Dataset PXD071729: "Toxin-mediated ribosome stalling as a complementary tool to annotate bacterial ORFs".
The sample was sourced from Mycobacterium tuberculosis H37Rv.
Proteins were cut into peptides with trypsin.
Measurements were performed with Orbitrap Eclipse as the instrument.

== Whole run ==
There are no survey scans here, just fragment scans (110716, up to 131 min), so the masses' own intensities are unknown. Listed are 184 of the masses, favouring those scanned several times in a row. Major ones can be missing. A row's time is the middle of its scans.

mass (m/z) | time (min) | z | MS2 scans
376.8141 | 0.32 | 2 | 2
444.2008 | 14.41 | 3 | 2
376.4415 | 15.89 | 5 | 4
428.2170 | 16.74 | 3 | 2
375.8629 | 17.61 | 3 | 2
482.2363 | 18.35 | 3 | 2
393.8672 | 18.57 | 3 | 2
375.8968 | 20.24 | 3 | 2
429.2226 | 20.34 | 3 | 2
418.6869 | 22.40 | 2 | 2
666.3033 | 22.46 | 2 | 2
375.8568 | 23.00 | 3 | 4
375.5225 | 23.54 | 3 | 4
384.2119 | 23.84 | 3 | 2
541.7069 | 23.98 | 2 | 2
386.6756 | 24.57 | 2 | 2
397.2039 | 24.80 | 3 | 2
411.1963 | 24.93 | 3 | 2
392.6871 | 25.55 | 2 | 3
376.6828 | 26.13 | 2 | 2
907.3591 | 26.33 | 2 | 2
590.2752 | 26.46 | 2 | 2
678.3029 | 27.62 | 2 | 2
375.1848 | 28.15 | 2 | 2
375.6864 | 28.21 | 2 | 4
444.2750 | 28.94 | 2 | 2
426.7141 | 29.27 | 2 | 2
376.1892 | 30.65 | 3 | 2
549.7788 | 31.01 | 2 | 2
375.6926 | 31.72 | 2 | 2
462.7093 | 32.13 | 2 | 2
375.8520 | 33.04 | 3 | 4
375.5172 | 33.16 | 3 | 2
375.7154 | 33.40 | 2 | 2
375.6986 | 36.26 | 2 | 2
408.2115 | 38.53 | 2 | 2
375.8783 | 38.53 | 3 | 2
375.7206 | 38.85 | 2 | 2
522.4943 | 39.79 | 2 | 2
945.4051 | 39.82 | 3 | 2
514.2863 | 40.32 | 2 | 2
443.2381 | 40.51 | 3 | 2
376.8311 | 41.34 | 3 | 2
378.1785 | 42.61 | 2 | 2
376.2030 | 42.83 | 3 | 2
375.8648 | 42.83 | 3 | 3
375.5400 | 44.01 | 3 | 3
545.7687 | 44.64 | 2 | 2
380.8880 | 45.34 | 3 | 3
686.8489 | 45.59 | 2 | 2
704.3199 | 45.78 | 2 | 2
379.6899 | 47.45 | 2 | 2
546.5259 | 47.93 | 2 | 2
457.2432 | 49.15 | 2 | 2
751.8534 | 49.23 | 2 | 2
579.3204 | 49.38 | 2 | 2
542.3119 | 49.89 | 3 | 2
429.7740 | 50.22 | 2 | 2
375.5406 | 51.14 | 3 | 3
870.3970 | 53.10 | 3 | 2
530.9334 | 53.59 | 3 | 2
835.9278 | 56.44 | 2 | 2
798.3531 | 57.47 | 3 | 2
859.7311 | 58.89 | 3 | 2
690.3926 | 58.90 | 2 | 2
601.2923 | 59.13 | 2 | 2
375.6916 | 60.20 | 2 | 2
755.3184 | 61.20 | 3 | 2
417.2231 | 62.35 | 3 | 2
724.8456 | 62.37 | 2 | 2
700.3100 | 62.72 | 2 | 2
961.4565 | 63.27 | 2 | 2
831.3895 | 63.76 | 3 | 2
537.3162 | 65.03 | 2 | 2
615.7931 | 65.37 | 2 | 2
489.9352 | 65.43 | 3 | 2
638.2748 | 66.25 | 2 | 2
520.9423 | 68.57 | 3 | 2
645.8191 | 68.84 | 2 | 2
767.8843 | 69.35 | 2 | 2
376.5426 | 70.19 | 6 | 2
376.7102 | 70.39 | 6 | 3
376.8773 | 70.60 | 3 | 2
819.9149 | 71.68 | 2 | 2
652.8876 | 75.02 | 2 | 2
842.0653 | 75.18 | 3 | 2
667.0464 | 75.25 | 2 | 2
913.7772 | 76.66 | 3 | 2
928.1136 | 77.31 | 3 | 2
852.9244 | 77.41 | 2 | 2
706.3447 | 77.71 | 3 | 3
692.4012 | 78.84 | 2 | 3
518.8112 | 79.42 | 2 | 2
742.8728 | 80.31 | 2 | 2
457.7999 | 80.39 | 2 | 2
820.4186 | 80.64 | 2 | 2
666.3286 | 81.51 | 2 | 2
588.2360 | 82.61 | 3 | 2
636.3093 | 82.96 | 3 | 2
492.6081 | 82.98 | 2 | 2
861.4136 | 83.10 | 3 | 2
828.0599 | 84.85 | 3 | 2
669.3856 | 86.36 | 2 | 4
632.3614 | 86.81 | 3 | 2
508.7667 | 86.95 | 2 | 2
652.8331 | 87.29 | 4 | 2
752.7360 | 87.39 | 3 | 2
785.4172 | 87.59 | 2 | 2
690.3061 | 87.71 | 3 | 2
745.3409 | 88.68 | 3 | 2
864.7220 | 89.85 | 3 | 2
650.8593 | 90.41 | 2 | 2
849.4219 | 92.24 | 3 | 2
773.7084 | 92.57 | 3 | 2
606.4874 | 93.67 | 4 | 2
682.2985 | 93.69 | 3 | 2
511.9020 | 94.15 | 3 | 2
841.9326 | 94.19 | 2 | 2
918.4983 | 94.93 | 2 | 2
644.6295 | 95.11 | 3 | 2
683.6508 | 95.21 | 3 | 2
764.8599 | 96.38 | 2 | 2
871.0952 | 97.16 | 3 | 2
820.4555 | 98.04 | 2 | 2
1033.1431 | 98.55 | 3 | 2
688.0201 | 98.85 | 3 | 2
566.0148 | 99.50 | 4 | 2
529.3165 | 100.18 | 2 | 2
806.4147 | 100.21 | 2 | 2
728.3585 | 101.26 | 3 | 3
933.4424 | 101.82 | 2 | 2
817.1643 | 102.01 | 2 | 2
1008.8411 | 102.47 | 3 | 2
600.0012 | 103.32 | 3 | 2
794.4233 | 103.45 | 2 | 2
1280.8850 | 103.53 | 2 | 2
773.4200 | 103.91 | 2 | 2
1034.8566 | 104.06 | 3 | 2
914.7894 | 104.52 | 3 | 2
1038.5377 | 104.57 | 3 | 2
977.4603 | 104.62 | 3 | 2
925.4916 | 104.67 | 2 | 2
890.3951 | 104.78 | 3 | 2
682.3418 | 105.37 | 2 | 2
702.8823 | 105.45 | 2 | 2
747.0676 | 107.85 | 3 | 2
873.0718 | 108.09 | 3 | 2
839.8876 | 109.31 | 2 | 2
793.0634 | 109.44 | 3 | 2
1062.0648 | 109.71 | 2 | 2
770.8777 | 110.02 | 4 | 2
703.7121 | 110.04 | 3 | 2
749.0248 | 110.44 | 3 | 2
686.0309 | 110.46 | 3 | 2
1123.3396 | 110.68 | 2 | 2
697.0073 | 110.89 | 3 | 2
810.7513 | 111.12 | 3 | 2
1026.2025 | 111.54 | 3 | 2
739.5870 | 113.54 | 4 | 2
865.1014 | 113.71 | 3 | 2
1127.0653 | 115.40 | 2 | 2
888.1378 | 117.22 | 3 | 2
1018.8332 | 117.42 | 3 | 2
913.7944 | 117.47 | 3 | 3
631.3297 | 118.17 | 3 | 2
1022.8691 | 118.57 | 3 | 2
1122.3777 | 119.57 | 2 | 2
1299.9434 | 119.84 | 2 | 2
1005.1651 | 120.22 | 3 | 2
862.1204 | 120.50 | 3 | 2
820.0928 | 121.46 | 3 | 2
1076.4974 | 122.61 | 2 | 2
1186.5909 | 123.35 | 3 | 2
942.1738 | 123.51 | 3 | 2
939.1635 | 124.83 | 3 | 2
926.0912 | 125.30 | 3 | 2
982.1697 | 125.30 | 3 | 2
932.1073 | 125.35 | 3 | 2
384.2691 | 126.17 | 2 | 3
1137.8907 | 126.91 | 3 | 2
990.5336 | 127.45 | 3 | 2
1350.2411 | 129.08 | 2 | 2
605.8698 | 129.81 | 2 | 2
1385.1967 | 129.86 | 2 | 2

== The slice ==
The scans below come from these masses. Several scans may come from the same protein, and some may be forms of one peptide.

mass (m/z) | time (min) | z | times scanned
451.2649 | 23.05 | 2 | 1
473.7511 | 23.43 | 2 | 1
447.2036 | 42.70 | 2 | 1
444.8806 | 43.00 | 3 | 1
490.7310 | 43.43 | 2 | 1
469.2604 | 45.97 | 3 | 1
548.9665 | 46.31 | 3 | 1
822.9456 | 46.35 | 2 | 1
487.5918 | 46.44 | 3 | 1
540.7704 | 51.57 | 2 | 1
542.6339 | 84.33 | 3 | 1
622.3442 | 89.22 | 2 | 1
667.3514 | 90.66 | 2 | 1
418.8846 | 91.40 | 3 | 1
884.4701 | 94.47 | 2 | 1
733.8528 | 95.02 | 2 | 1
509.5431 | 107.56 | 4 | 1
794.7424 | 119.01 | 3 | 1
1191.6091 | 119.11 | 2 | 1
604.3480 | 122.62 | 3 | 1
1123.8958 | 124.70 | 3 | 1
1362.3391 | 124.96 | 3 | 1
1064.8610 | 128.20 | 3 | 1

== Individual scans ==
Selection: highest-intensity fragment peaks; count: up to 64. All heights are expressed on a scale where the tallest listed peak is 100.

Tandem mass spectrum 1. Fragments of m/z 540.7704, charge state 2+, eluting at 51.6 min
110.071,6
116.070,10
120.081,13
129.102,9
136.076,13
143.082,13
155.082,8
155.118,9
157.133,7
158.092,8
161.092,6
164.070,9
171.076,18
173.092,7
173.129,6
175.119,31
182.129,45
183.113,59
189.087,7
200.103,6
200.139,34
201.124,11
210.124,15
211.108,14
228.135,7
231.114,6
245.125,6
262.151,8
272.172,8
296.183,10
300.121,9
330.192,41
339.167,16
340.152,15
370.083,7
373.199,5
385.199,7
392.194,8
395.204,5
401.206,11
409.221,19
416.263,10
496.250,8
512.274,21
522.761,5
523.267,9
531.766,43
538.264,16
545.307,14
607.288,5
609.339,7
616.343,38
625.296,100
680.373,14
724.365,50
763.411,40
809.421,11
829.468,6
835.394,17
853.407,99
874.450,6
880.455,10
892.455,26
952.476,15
Ions assigned: {"175.119": "y1 +R", "262.151": "y2 +S", "409.221": "y3 +F", "538.264": "y4 +E", "625.296": "y5 +S", "724.365": "y6 +V", "853.407": "y7 +E", "952.476": "y8 +V", "228.135": "b2 +QV", "158.092": "y1-17", "245.125": "y2-17", "392.194": "y3-17", "607.288": "y5-18", "835.394": "y7-18", "210.124": "b2-18", "211.108": "b2-17", "339.167": "b3-18", "340.152": "b3-17", "200.139": "a2", "531.766": "precursor-18^2", "120.081": "imm(F)"}
Peptide call: QVEVSEFSR
Certainty: secure, 99%
Other contenders: none found
Source protein: Replicative DNA helicase DnaB (dnaB, P9WMR3)
Likely also present: GAAAEALTGYR, 2+, precursor 540.28. Ions: b3 200.103, y3 395.204, y4 496.250, y5 609.339, y6 680.373, y7 809.421, y8 880.455

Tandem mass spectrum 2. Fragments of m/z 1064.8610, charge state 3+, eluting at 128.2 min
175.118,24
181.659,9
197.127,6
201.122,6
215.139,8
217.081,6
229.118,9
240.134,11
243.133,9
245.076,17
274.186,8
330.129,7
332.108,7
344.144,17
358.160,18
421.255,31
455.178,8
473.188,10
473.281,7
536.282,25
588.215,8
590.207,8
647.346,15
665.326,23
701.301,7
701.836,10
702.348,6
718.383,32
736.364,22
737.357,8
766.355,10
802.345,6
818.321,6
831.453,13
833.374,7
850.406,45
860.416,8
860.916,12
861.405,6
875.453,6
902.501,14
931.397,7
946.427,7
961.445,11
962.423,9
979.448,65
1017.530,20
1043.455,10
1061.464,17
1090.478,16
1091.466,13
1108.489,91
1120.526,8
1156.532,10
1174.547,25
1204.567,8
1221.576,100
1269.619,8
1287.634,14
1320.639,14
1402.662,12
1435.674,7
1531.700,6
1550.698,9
Ions assigned: {"175.118": "y1 +R", "473.281": "y5", "647.346": "y7 +SS", "718.383": "y8 +A", "902.501": "y10 +AI", "1017.530": "y11 +D", "860.416": "y17^2", "201.122": "b2 +LS", "875.453": "b8", "860.916": "y17^2+i"}
Peptide call: LSEDFVALEDLLQPTM(+15.99)DEIDAIASSGGLAR
Certainty: probable, 90%
Other contenders: none found
Source protein: Replicative DNA helicase DnaB (dnaB, P9WMR3)

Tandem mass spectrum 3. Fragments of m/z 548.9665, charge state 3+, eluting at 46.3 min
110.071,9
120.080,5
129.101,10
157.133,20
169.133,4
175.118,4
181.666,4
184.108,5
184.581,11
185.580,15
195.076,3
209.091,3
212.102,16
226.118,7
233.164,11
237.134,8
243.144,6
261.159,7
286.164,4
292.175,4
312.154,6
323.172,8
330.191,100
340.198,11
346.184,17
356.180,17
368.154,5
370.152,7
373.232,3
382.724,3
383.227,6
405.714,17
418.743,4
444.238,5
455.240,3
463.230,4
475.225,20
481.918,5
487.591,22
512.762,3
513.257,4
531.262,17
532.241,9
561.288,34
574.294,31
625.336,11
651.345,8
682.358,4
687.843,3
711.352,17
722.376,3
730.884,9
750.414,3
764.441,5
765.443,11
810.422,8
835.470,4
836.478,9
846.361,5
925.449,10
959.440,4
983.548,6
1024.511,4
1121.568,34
Ions assigned: {"175.118": "y1 +R", "346.184": "y3 +GN", "475.225": "y4 +E", "574.294": "y5 +V", "711.352": "y6 +H", "356.180": "y6^2", "810.422": "y7 +V", "405.714": "y7^2", "925.449": "y8 +D", "463.230": "y8^2", "1024.511": "y9 +V", "512.762": "y9^2", "1121.568": "y10 +P", "561.288": "y10^2", "625.336": "y11^2 +K", "682.358": "y12^2 +N", "455.240": "y12^3", "730.884": "y13^2 +P", "487.591": "y13^3", "835.470": "b8", "722.376": "y13-17^2", "157.133": "a2", "184.108": "internal PN-28", "212.102": "internal PN", "237.134": "internal VH", "243.144": "internal NK", "312.154": "internal PVD", "340.198": "internal PNK", "651.345": "internal PNKPVD", "110.071": "imm(H)"}
Peptide call: ALPNKPVDVHVEGNR
Certainty: secure, 99%
Other contenders: none found
Source protein: Beta sliding clamp (dnaN, P9WNU1)

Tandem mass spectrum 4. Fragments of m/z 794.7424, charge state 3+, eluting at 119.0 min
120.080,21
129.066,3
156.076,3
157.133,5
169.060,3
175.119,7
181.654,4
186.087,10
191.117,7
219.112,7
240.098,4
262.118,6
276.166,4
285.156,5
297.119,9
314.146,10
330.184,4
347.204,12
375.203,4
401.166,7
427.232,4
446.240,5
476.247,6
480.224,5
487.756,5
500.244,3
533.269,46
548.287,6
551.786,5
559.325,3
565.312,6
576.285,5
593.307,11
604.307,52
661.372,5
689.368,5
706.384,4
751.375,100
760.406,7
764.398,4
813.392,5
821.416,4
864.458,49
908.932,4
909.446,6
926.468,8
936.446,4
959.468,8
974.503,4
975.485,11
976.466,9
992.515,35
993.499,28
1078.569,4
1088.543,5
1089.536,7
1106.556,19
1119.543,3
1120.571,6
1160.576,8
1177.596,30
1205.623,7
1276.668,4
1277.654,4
Ions assigned: {"175.119": "y1 +R", "276.166": "y2 +T", "347.204": "y3 +A", "476.247": "y4 +E", "533.269": "y5 +G", "604.307": "y6 +A", "751.375": "y7 +F", "864.458": "y8 +L", "992.515": "y9 +Q", "1120.571": "y10 +Q", "1177.596": "y11 +G", "1276.668": "y12 +V", "219.112": "b2 +FA", "480.224": "b4 +FN", "593.307": "b5 +L", "706.384": "b6 +L", "821.416": "b7 +D", "936.446": "b8 +D", "1106.556": "b10 +GL", "1205.623": "b11 +V", "974.503": "y9-18", "975.485": "y9-17", "487.756": "y9-18^2", "551.786": "y10-18^2", "1160.576": "y11-17", "576.285": "b5-17", "689.368": "b6-17", "1088.543": "b10-18", "1089.536": "b10-17", "191.117": "a2", "565.312": "a5", "129.066": "internal AG", "186.087": "internal GQ", "262.118": "internal FN", "285.156": "internal VGQ", "314.146": "internal GQQ", "375.203": "internal FNL", "401.166": "internal LDDG", "427.232": "internal GQQL", "446.240": "internal AFNL", "120.080": "imm(F)"}
Peptide call: FAFNLLDDGLVGQQLFAGEATR
Certainty: secure, 99%
Other contenders: none found
Source protein: 1,4-dihydroxy-2-naphthoyl-CoA synthase (menB, P9WNP5)

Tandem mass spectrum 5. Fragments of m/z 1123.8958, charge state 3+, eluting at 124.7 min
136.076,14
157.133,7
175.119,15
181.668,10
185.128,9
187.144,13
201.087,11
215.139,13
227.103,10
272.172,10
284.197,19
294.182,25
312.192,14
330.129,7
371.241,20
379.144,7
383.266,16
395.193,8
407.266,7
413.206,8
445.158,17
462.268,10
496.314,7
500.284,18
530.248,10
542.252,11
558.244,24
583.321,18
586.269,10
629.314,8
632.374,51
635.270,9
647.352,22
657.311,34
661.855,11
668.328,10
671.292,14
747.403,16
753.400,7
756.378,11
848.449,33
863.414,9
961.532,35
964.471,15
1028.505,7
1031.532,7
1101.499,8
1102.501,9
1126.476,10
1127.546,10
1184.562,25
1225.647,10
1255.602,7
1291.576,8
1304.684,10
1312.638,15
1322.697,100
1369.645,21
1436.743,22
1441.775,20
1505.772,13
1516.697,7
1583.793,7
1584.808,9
Ions assigned: {"175.119": "y1 +R", "462.268": "y4 +SSL", "632.374": "y6 +GL", "747.403": "y7 +D", "848.449": "y8 +T", "961.532": "y9 +L", "1225.647": "y11 +TY", "1322.697": "y12 +P", "661.855": "y12^2", "1436.743": "y13 +N", "201.087": "b2 +AE", "330.129": "b3 +E", "445.158": "b4 +D", "558.244": "b5 +L", "657.311": "b6 +V", "756.378": "b7 +V", "1291.576": "b12", "1304.684": "y12-18", "530.248": "a5", "629.314": "a6", "157.133": "internal IA-28", "185.128": "internal IA", "187.144": "internal LT-28", "215.139": "internal LT", "227.103": "internal EP", "294.182": "internal PLT-18", "312.192": "internal PLT", "496.314": "internal PLTIA", "136.076": "imm(Y)"}
Peptide call: AEEDLVVDYAGEPLTIAFNPTYLTDGLSSLR
Certainty: secure, 99%
Other contenders: none found
Source protein: Beta sliding clamp (dnaN, P9WNU1)
Likely also present: C(+57.02)FASDVAM(+15.99)EVTTDAVQLFGGAGYTTDFPVER, 3+, precursor 1124.18. Ions: b3 379.144, y4 500.284, y5 647.352, y8 964.471, y9 1127.546, y10 1184.562, y11 1255.602, y13 1369.645

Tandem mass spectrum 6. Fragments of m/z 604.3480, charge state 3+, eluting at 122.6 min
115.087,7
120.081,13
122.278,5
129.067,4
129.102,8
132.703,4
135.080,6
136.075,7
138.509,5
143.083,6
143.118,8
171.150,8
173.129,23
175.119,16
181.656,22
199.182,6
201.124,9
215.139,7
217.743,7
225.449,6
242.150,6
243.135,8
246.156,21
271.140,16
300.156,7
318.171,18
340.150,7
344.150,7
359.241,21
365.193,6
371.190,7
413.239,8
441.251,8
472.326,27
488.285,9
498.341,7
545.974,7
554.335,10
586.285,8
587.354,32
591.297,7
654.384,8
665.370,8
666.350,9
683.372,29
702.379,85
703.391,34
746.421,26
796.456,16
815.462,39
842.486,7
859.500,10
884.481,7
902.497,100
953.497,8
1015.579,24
Ions assigned: {"175.119": "y1 +R", "246.156": "y2 +A", "359.241": "y3 +L", "472.326": "y4 +L", "587.354": "y5 +D", "702.379": "y6 +D", "815.462": "y7 +L", "902.497": "y8 +S", "1015.579": "y9 +L", "143.083": "b2 +AA", "271.140": "b3 +Q", "554.335": "b6 +LGI", "683.372": "b7 +E", "796.456": "b8 +L", "884.481": "y8-18", "666.350": "b7-17", "115.087": "a2", "173.129": "internal LS-28", "201.124": "internal LS", "215.139": "internal IE-28", "242.150": "internal QL", "243.135": "internal IE", "300.156": "internal GIE", "413.239": "internal LGIE"}
Peptide call: AAQLGIELLSLDDLLAR
Certainty: secure, 99%
Other contenders: none found
Source protein: D-3-phosphoglycerate dehydrogenase (serA, P9WNX3)

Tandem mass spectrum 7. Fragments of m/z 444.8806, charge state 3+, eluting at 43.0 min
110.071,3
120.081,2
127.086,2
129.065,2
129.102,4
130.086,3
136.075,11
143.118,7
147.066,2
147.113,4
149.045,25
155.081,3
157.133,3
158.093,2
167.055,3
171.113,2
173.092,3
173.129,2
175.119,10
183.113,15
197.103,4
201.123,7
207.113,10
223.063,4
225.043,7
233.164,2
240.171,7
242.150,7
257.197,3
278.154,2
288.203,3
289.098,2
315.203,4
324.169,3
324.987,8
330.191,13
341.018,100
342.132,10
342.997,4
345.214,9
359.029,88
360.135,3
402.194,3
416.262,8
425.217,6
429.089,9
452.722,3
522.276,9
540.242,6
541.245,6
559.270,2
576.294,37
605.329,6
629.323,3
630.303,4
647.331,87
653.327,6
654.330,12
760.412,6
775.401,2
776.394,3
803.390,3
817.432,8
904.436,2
Ions assigned: {"147.113": "y1 +K", "278.154": "y2 +M", "522.276": "y4 +PF", "803.390": "y7 +GSH", "402.194": "y7^2", "904.436": "y8 +T", "452.722": "y8^2", "129.102": "y1-18", "130.086": "y1-17", "201.123": "a2", "110.071": "imm(H)", "120.081": "imm(F)"}
Peptide call: EVEATGSHPFMK
Certainty: probable, 90%
Other contenders: none found
Source protein: Replicative DNA helicase DnaB (dnaB, P9WMR3)
Likely also present: AGIAC(+57.02)QLR, 2+, precursor 444.74. Ions: b2 129.065, y1 175.119, b3 242.150, y2 288.203, y3 416.262, y4 576.294, y5 647.331, y6 760.412, y7 817.432

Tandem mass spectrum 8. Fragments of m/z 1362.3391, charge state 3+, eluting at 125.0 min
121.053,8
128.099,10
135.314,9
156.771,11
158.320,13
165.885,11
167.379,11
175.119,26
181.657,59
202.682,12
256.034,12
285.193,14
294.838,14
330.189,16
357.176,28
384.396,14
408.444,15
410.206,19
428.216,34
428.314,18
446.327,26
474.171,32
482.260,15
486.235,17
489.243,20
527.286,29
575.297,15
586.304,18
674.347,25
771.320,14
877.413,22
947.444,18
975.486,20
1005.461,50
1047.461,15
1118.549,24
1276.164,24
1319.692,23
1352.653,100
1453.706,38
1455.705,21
Ions assigned: {"175.119": "y1 +R", "489.243": "y4 +AQD", "877.413": "y8", "1005.461": "y10 +GA", "1118.549": "y11 +L", "1352.653": "y13 +PH", "1453.706": "y14 +T", "428.216": "b5", "527.286": "b6 +V", "674.347": "b7 +F", "975.486": "b10 +ATE", "410.206": "b5-18", "357.176": "internal AGLD"}
Peptide call: AAGLDVFATEPC(+57.02)TDSPLFELAQVVVTPHLGASTAEAQDR as its M+1 isotope
Certainty: probable, 90%
Other contenders: none found
Source protein: D-3-phosphoglycerate dehydrogenase (serA, P9WNX3)

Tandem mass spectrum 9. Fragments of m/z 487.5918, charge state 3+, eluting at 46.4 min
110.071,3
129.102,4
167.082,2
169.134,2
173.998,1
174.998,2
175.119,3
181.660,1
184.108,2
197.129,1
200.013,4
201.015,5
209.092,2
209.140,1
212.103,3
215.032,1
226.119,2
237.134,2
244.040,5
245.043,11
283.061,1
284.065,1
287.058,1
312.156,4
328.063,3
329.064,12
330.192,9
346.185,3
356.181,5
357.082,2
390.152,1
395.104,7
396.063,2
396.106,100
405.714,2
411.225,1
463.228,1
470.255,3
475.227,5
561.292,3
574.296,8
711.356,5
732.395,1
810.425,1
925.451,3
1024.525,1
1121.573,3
Against scan 3, the neutral mass is about 184.12 Da lighter. Recurring here: that scan's y6^2, y7, y7^2, y8, y8^2, y9, y10 and y10^2.
Ions assigned: {"175.119": "y1 +R", "346.185": "y3 +GN", "475.227": "y4 +E", "574.296": "y5 +V", "711.356": "y6 +H", "356.181": "y6^2", "810.425": "y7 +V", "405.714": "y7^2", "925.451": "y8 +D", "463.228": "y8^2", "1024.525": "y9 +V", "1121.573": "y10 +P", "561.292": "y10^2", "212.103": "b2 +PN", "184.108": "a2", "312.156": "internal PVD", "411.225": "internal PVDV", "110.071": "imm(H)"}
Peptide call: PNKPVDVHVEGNR
Certainty: secure, 99%
Other contenders: none found
Source protein: Beta sliding clamp (dnaN, P9WNU1)

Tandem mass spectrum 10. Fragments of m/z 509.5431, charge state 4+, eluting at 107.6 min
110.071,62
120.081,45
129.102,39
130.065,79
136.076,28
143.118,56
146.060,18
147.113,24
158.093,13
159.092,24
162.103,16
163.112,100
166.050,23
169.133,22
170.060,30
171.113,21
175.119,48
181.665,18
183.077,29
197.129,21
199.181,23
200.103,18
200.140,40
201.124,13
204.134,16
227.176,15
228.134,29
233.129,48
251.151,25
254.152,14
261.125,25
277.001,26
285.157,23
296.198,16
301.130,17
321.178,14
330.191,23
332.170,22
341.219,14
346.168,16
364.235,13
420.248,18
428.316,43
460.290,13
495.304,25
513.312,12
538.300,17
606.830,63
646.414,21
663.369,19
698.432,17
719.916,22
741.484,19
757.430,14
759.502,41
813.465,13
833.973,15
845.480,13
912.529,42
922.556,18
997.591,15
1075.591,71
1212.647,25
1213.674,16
Ions assigned: {"147.113": "y1 +K", "204.134": "y2 +G", "698.432": "y7", "813.465": "y8 +D", "912.529": "y9 +V", "1075.591": "y10 +Y", "538.300": "y10^2", "1212.647": "y11 +H", "606.830": "y11^2", "663.369": "y12^2 +I", "719.916": "y13^2 +I", "200.103": "b2 +AQ", "129.102": "y1-18", "183.077": "b2-17", "285.157": "internal GIN", "341.219": "internal INL", "364.235": "internal IIH", "110.071": "imm(H)", "136.076": "imm(Y)"}
Peptide call: AQGINLIIHYVDRPGALGK
Certainty: secure, 99%
Other contenders: none found
Source protein: D-3-phosphoglycerate dehydrogenase (serA, P9WNX3)

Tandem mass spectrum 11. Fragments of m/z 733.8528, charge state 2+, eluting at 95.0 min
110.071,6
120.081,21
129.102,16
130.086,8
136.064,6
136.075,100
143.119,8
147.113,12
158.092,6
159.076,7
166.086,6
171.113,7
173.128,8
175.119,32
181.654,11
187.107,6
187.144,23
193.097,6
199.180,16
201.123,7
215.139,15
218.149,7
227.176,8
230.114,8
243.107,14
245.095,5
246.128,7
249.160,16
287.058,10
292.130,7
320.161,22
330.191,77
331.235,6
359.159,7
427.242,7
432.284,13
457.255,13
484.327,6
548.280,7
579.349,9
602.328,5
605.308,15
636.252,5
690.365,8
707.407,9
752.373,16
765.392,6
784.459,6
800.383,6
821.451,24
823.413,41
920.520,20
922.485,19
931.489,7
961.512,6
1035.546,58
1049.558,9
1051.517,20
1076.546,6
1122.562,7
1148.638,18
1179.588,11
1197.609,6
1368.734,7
Ions assigned: {"175.119": "y1 +R", "548.280": "y4 +ELM", "605.308": "y5 +G", "752.373": "y6 +F", "823.413": "y7 +A", "922.485": "y8 +V", "1051.517": "y9 +E", "1122.562": "y10 +A", "1179.588": "y11 +G", "158.092": "y1-17", "159.076": "a2", "230.114": "internal TGA", "359.159": "internal TGAE", "120.081": "imm(F)"}
Peptide call: ADTGAEVAFGELMR
Certainty: secure, 99%
Other contenders: none found
Source protein: Replicative DNA helicase DnaB (dnaB, P9WMR3)

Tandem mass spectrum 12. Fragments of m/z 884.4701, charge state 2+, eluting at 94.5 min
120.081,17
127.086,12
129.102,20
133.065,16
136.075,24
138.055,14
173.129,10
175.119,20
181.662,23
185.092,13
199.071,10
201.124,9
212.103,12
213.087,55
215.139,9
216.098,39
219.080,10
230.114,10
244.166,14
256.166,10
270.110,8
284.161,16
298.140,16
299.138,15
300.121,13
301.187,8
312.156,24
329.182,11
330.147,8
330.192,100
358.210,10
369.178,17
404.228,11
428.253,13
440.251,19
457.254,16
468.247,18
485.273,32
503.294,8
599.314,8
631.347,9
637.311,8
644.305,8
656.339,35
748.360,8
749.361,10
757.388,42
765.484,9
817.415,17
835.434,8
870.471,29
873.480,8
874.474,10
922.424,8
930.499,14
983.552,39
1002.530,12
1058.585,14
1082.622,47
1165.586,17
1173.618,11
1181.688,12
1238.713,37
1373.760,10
Ions assigned: {"244.166": "y2 +PK", "428.253": "y4 +PS", "485.273": "y5 +G", "599.314": "y6 +N", "656.339": "y7 +G", "757.388": "y8 +T", "870.471": "y9 +L", "983.552": "y10 +L", "1082.622": "y11 +V", "1181.688": "y12 +V", "1238.713": "y13 +G", "219.080": "b2 +MS", "129.102": "y1-18", "468.247": "y5-17", "256.166": "internal VGV", "300.121": "internal SPD", "312.156": "internal PDV", "369.178": "internal PDVG"}
Peptide call: MSPDVGVVLLTGNGPSPK
Certainty: secure, 99%
Other contenders: none found
Source protein: 1,4-dihydroxy-2-naphthoyl-CoA synthase (menB, P9WNP5)

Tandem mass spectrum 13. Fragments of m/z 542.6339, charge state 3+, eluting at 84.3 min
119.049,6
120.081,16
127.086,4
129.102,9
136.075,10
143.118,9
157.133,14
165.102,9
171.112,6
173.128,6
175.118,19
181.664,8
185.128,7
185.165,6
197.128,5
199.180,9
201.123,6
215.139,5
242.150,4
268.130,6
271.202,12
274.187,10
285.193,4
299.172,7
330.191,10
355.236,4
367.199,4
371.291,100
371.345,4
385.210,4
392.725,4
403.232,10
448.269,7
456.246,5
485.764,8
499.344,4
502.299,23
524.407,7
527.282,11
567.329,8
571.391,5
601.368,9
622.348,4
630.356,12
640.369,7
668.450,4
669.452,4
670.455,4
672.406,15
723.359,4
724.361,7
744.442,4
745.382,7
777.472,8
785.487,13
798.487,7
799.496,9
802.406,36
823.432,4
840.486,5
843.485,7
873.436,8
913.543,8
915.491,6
Ions assigned: {"175.118": "y1 +R", "274.187": "y2 +V", "403.232": "y3 +E", "502.299": "y4 +V", "630.356": "y5 +Q", "745.382": "y6 +D", "802.406": "y7 +G", "915.491": "y8 +L", "185.128": "b2 +LA", "640.369": "b7", "622.348": "b7-18", "157.133": "a2", "242.150": "internal VAA", "355.236": "internal VAAL", "385.210": "internal PSTV", "456.246": "internal QVEV", "527.282": "internal PSTVAA"}
Peptide call: LAPSTVAALGDQVEVR
Certainty: secure, 99%
Other contenders: none found
Source protein: D-3-phosphoglycerate dehydrogenase (serA, P9WNX3)

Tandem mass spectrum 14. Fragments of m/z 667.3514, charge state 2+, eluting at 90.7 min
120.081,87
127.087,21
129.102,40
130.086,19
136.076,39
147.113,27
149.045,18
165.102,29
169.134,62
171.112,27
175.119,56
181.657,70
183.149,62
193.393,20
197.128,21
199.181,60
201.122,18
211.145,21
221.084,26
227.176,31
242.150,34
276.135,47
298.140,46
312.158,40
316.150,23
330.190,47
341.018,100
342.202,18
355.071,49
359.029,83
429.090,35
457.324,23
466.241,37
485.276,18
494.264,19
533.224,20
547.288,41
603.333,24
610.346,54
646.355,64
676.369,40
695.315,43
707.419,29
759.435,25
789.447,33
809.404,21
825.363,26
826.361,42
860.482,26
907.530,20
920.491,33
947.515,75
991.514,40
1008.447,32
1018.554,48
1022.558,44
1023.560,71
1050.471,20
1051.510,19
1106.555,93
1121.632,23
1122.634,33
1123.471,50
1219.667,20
Ions assigned: {"175.119": "y1 +R", "547.288": "y5", "646.355": "y6 +V", "759.435": "y7 +L", "860.482": "y8 +T", "947.515": "y9 +S", "1018.554": "y10 +A", "316.150": "b3 +DSL", "298.140": "b3-18"}
Peptide call: DSLASTLVAATER
Certainty: secure, 99%
Other contenders: none found
Source protein: ESX-5 secretion system protein EccE5 (eccE5, P9WJE3)
Likely also present: IIDAMILTTGER, 2+, precursor 666.86. Ions: b2 227.176, b3 342.202, y7 789.447, y8 920.491, y10 1106.555

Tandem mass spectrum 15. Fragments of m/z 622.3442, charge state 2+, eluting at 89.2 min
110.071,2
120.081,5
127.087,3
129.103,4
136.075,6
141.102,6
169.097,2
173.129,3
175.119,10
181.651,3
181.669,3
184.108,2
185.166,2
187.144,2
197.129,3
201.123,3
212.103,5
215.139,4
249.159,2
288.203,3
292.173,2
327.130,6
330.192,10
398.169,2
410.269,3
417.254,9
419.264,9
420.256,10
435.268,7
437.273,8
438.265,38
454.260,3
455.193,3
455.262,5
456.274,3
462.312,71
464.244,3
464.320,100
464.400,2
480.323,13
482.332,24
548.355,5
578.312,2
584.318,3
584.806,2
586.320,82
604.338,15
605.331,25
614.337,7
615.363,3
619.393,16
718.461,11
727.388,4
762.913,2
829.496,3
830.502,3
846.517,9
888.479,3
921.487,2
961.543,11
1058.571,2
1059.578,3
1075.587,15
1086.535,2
Ions assigned: {"175.119": "y1 +R", "288.203": "y2 +L", "435.268": "y3 +F", "548.355": "y4 +L", "619.393": "y5 +A", "718.461": "y6 +V", "846.517": "y7 +Q", "961.543": "y8 +D", "1075.587": "y9 +N", "169.097": "b2 +AP", "398.169": "b4 +ND", "829.496": "y7-17", "1058.571": "y9-17", "578.312": "y10-17^2", "141.102": "a2", "120.081": "imm(F)"}
Peptide call: APNDQVALFLR
Certainty: secure, 99%
Other contenders: none found
Source protein: Replicative DNA helicase DnaB (dnaB, P9WMR3)

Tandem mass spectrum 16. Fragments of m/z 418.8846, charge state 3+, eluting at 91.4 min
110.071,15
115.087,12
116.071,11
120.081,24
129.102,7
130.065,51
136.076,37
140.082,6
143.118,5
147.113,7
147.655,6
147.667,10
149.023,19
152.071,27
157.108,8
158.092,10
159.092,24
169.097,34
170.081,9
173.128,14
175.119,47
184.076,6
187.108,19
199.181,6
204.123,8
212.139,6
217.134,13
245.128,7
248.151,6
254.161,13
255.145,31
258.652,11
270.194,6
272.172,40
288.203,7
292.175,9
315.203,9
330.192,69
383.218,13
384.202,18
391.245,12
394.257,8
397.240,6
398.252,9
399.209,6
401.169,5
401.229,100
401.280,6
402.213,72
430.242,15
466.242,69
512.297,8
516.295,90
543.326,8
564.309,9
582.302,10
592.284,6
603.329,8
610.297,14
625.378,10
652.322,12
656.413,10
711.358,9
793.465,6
Ions assigned: {"175.119": "y1 +R", "272.172": "y2 +P", "516.295": "y4 +PF", "258.652": "y4^2", "603.329": "y5 +S", "254.161": "b2 +RP", "466.242": "b4 +PD", "652.322": "b5 +W", "157.108": "y1-18", "158.092": "y1-17", "255.145": "y2-17", "401.229": "y3-18", "402.213": "y3-17", "120.081": "imm(F)", "159.092": "imm(W)"}
Peptide call: RPPDWSPFPR
Certainty: secure, 99%
Other contenders: none found
Source protein: 1,4-dihydroxy-2-naphthoyl-CoA synthase (menB, P9WNP5)

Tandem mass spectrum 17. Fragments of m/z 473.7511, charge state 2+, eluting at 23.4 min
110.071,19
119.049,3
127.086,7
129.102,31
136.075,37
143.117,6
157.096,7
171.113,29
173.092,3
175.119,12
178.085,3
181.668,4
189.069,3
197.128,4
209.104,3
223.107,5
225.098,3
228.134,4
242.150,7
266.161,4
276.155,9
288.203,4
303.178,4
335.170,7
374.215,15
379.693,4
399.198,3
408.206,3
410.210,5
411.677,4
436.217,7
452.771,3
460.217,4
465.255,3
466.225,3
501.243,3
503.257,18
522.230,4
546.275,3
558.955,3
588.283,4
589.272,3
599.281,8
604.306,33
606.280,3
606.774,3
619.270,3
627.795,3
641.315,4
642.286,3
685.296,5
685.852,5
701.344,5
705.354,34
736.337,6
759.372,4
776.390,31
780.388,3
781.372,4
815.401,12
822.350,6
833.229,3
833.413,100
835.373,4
Ions assigned: {"175.119": "y1 +R", "303.178": "y2 +Q", "374.215": "y3 +A", "503.257": "y4 +E", "604.306": "y5 +T", "705.354": "y6 +T", "776.390": "y7 +A", "833.413": "y8 +G", "171.113": "b2 +IG", "242.150": "b3 +A", "379.693": "y7-18^2", "815.401": "y8-18", "408.206": "y8-18^2", "143.117": "a2", "173.092": "internal AT"}
Peptide call: IGATTEAQR
Certainty: secure, 99%
Other contenders: none found
Source protein: Conserved protein (Rv2410c, P71733)

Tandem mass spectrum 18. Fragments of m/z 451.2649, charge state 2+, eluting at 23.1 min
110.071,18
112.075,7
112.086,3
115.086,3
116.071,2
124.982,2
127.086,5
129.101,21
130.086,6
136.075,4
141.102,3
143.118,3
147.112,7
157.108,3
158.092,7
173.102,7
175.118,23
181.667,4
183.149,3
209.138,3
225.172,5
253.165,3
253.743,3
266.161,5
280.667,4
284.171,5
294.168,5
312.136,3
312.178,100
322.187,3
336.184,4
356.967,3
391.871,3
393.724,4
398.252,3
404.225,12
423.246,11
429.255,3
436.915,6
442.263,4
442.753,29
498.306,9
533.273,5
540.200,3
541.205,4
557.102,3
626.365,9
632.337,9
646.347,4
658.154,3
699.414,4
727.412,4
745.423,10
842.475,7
Ions assigned: {"175.118": "y1 +R", "404.225": "y4 +AGT", "533.273": "y5 +E", "632.337": "y6 +V", "745.423": "y7 +L", "498.306": "b4", "626.365": "b6 +AG", "727.412": "b7 +T", "157.108": "y1-18", "158.092": "y1-17", "253.165": "b2-17", "699.414": "a7", "442.263": "precursor-18^2", "442.753": "precursor-17^2", "112.086": "imm(R-17)"}
Peptide call: RLVEAGTR
Certainty: secure, 99%
Other contenders: none found
Source protein: Replicative DNA helicase DnaB (dnaB, P9WMR3)

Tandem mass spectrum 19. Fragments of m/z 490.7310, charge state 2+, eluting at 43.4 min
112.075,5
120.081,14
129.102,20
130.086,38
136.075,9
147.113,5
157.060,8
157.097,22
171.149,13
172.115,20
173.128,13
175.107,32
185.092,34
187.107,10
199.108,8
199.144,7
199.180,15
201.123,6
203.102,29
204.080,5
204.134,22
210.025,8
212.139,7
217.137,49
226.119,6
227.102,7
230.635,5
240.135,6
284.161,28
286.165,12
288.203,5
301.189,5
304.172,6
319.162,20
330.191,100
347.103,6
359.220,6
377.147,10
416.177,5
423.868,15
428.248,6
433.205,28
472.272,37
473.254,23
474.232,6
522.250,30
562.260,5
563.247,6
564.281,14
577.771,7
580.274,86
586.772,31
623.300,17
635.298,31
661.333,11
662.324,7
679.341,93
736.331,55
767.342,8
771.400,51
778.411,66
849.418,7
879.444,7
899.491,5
Ions assigned: {"147.113": "y1 +K", "564.281": "y5", "736.331": "y7 +GD", "849.418": "y8 +I", "129.102": "y1-18", "130.086": "y1-17", "217.137": "a2"}
Peptide call: MIGDGSC(+57.02)LK
Certainty: probable, 90%
Other contenders: none found
Source protein: Replicative DNA helicase DnaB (dnaB, P9WMR3)
Likely also present: TTVVFNDGK, 2+, precursor 490.76. Ions: b2 203.102, y2 204.134, y3 319.162, y4 433.205, y5 580.274, y6 679.341, y7 778.411

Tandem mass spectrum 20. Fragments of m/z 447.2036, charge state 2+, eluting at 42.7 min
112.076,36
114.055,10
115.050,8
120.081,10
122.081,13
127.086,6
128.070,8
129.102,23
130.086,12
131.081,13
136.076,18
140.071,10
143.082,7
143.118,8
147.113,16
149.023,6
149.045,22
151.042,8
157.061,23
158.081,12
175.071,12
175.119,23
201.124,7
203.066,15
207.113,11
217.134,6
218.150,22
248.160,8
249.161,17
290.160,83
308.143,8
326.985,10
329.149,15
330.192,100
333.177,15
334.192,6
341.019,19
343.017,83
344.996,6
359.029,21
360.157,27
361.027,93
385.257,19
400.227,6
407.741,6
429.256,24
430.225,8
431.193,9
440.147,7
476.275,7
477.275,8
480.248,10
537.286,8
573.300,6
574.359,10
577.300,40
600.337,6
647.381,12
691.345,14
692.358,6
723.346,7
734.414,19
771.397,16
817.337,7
Ions assigned: {"147.113": "y1 +K", "218.150": "y2 +A", "333.177": "y3 +D", "480.248": "y4 +F", "577.300": "y5 +P", "691.345": "y6 +N", "203.066": "b2 +SD", "129.102": "y1-18", "130.086": "y1-17", "201.124": "y2-17", "175.071": "a2", "120.081": "imm(F)"}
Peptide call: SDNPFDAK
Certainty: secure, 99%
Other contenders: none found
Source protein: 1,4-dihydroxy-2-naphthoyl-CoA synthase (menB, P9WNP5)

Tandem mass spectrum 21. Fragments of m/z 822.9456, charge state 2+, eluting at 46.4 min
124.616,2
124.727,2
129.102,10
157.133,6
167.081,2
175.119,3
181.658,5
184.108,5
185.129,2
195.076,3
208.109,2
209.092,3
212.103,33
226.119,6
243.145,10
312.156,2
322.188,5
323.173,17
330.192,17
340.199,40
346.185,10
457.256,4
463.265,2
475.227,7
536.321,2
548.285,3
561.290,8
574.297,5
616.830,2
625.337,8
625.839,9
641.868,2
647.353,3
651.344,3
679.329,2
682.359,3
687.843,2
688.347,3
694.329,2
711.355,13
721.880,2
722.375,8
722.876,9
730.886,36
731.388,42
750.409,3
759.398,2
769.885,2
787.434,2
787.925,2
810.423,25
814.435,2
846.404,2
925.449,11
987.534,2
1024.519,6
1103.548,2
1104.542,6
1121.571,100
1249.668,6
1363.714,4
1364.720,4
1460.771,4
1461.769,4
The same neutral mass as scan 3, at another charge and at about the same time. The peaks in common include that scan's y7, y8, y9, y10, y10^2, y11^2, y12^2 and y13^2.
Ions assigned: {"175.119": "y1 +R", "346.185": "y3 +GN", "475.227": "y4 +E", "574.297": "y5 +V", "711.355": "y6 +H", "810.423": "y7 +V", "925.449": "y8 +D", "1024.519": "y9 +V", "1121.571": "y10 +P", "561.290": "y10^2", "1249.668": "y11 +K", "625.337": "y11^2", "1363.714": "y12 +N", "682.359": "y12^2", "1460.771": "y13 +P", "730.886": "y13^2", "787.434": "y14^2 +L", "185.129": "b2 +AL", "694.329": "y6-17", "1104.542": "y10-17", "616.830": "y11-17^2", "721.880": "y13-18^2", "722.375": "y13-17^2", "157.133": "a2", "814.435": "precursor-17^2", "184.108": "internal PN-28", "212.103": "internal PN", "243.145": "internal NK", "312.156": "internal PVD", "340.199": "internal PNK", "536.321": "internal PNKPV", "548.285": "internal PVDVH", "647.353": "internal PVDVHV", "651.344": "internal PNKPVD", "625.839": "y11^2+i", "722.876": "y13-17^2+i", "731.388": "y13^2+i", "1364.720": "y12+i", "1461.769": "y13+i"}
Peptide call: ALPNKPVDVHVEGNR
Certainty: secure, 99%
Other contenders: none found
Source protein: Beta sliding clamp (dnaN, P9WNU1)

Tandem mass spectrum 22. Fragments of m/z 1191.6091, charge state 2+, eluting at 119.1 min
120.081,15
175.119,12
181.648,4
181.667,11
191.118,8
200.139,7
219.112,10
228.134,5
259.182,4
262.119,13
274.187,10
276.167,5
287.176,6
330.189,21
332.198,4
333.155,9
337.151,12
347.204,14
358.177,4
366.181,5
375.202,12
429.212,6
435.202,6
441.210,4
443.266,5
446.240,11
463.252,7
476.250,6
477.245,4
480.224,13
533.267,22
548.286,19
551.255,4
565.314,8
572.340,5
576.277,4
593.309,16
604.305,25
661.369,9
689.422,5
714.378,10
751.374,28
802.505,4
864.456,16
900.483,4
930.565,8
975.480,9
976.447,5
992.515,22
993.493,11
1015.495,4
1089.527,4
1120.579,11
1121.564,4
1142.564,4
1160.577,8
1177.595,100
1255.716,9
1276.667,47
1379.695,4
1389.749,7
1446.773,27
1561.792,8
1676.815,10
Same neutral mass as scan 4, in a different charge state and at about the same time. Shared peaks include scan 4's y5, y6, y7, y8, y9, y10, y11 and y12.
Ions assigned: {"175.119": "y1 +R", "276.167": "y2 +T", "347.204": "y3 +A", "476.250": "y4 +E", "533.267": "y5 +G", "604.305": "y6 +A", "751.374": "y7 +F", "864.456": "y8 +L", "992.515": "y9 +Q", "1120.579": "y10 +Q", "1177.595": "y11 +G", "1276.667": "y12 +V", "1389.749": "y13 +L", "1446.773": "y14 +G", "1561.792": "y15 +D", "1676.815": "y16 +D", "219.112": "b2 +FA", "366.181": "b3 +F", "480.224": "b4 +N", "593.309": "b5 +L", "975.480": "y9-17", "1160.577": "y11-17", "576.277": "b5-17", "976.447": "b9-17", "1089.527": "b10-17", "191.118": "a2", "565.314": "a5", "200.139": "internal NL-28", "228.134": "internal NL", "262.119": "internal FN", "332.198": "internal LFA", "333.155": "internal AFN", "375.202": "internal FNL", "446.240": "internal AFNL", "120.081": "imm(F)"}
Peptide call: FAFNLLDDGLVGQQLFAGEATR
Certainty: secure, 99%
Other contenders: none found
Source protein: 1,4-dihydroxy-2-naphthoyl-CoA synthase (menB, P9WNP5)

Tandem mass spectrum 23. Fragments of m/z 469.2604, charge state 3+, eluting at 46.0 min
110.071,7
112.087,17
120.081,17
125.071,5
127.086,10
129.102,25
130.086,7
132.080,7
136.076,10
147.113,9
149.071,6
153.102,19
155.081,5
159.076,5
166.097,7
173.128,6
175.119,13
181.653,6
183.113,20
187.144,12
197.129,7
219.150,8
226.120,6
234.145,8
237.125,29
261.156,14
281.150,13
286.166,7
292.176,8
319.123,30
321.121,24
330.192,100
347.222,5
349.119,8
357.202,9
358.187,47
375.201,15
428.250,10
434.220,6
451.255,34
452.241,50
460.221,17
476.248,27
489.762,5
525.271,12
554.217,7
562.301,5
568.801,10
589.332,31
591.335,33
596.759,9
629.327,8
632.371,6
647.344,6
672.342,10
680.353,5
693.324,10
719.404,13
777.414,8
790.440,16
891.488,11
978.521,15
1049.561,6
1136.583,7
Ions assigned: {"147.113": "y1 +K", "632.371": "y5", "719.404": "y6 +S", "790.440": "y7 +A", "891.488": "y8 +T", "978.521": "y9 +S", "489.762": "y9^2", "1049.561": "y10 +A", "1136.583": "y11 +S", "568.801": "y11^2", "428.250": "b5", "129.102": "y1-18", "130.086": "y1-17", "153.102": "b2-18", "112.087": "imm(R-17)"}
Peptide call: IGVSASTASESIRK
Certainty: probable, 90%
Other contenders: none found
Source protein: Manganese transport regulator (ideR_2, A0A045JFF4)
Likely also present: C(+57.02)WITNGGK, 2+, precursor 468.22. Ions: y3 261.156, y4 375.201, y5 476.248, y6 589.332

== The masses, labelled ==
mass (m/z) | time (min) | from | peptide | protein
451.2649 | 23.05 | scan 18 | RLVEAGTR | dnaB
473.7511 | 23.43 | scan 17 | IGATTEAQR | Conserved protein (P71733)
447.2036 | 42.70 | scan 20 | SDNPFDAK | menB
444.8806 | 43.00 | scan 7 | EVEATGSHPFMK | dnaB
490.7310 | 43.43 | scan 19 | MIGDGSC(+57.02)LK | dnaB
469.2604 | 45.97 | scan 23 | IGVSASTASESIRK | Manganese transport regulator (A0A045JFF4)
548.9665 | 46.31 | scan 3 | ALPNKPVDVHVEGNR | dnaN
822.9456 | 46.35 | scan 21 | ALPNKPVDVHVEGNR | dnaN
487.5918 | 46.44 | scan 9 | PNKPVDVHVEGNR | dnaN
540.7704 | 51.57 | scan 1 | QVEVSEFSR | dnaB
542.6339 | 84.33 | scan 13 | LAPSTVAALGDQVEVR | serA
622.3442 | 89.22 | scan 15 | APNDQVALFLR | dnaB
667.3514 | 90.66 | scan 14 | DSLASTLVAATER | eccE5
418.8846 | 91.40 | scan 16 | RPPDWSPFPR | menB
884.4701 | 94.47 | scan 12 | MSPDVGVVLLTGNGPSPK | menB
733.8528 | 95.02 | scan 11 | ADTGAEVAFGELMR | dnaB
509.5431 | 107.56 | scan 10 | AQGINLIIHYVDRPGALGK | serA
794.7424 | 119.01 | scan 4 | FAFNLLDDGLVGQQLFAGEATR | menB
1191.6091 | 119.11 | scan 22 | FAFNLLDDGLVGQQLFAGEATR | menB
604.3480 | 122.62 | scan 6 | AAQLGIELLSLDDLLAR | serA
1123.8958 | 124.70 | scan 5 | AEEDLVVDYAGEPLTIAFNPTYLTDGLSSLR | dnaN
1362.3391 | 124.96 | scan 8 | AAGLDVFATEPC(+57.02)TDSPLFELAQVVVTPHLGASTAEAQDR as its M+1 isotope | serA
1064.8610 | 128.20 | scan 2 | LSEDFVALEDLLQPTM(+15.99)DEIDAIASSGGLAR | dnaB

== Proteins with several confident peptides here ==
- Scans 1, 2, 7, 11, 15, 18 and 19: 7 peptides of Replicative DNA helicase DnaB (dnaB, P9WMR3). These scans cover residues 131-138, 171-200, 351-359, 410-423, 465-476, 518-526 and 608-618 of its 874 residues.
- Scans 3, 5, 9 and 21: 3 peptides of Beta sliding clamp (dnaN, P9WNU1). These scans cover residues 92-106 and 318-348 of its 402 residues.
- Scans 4, 12, 16, 20 and 22: 4 peptides of 1,4-dihydroxy-2-naphthoyl-CoA synthase (menB, P9WNP5). These scans cover residues 16-23, 78-95, 263-284 and 303-312 of its 314 residues.
- Scans 6, 8, 10 and 13: 4 peptides of D-3-phosphoglycerate dehydrogenase (serA, P9WNX3). These scans cover residues 12-27, 179-195, 252-290 and 451-469 of its 528 residues.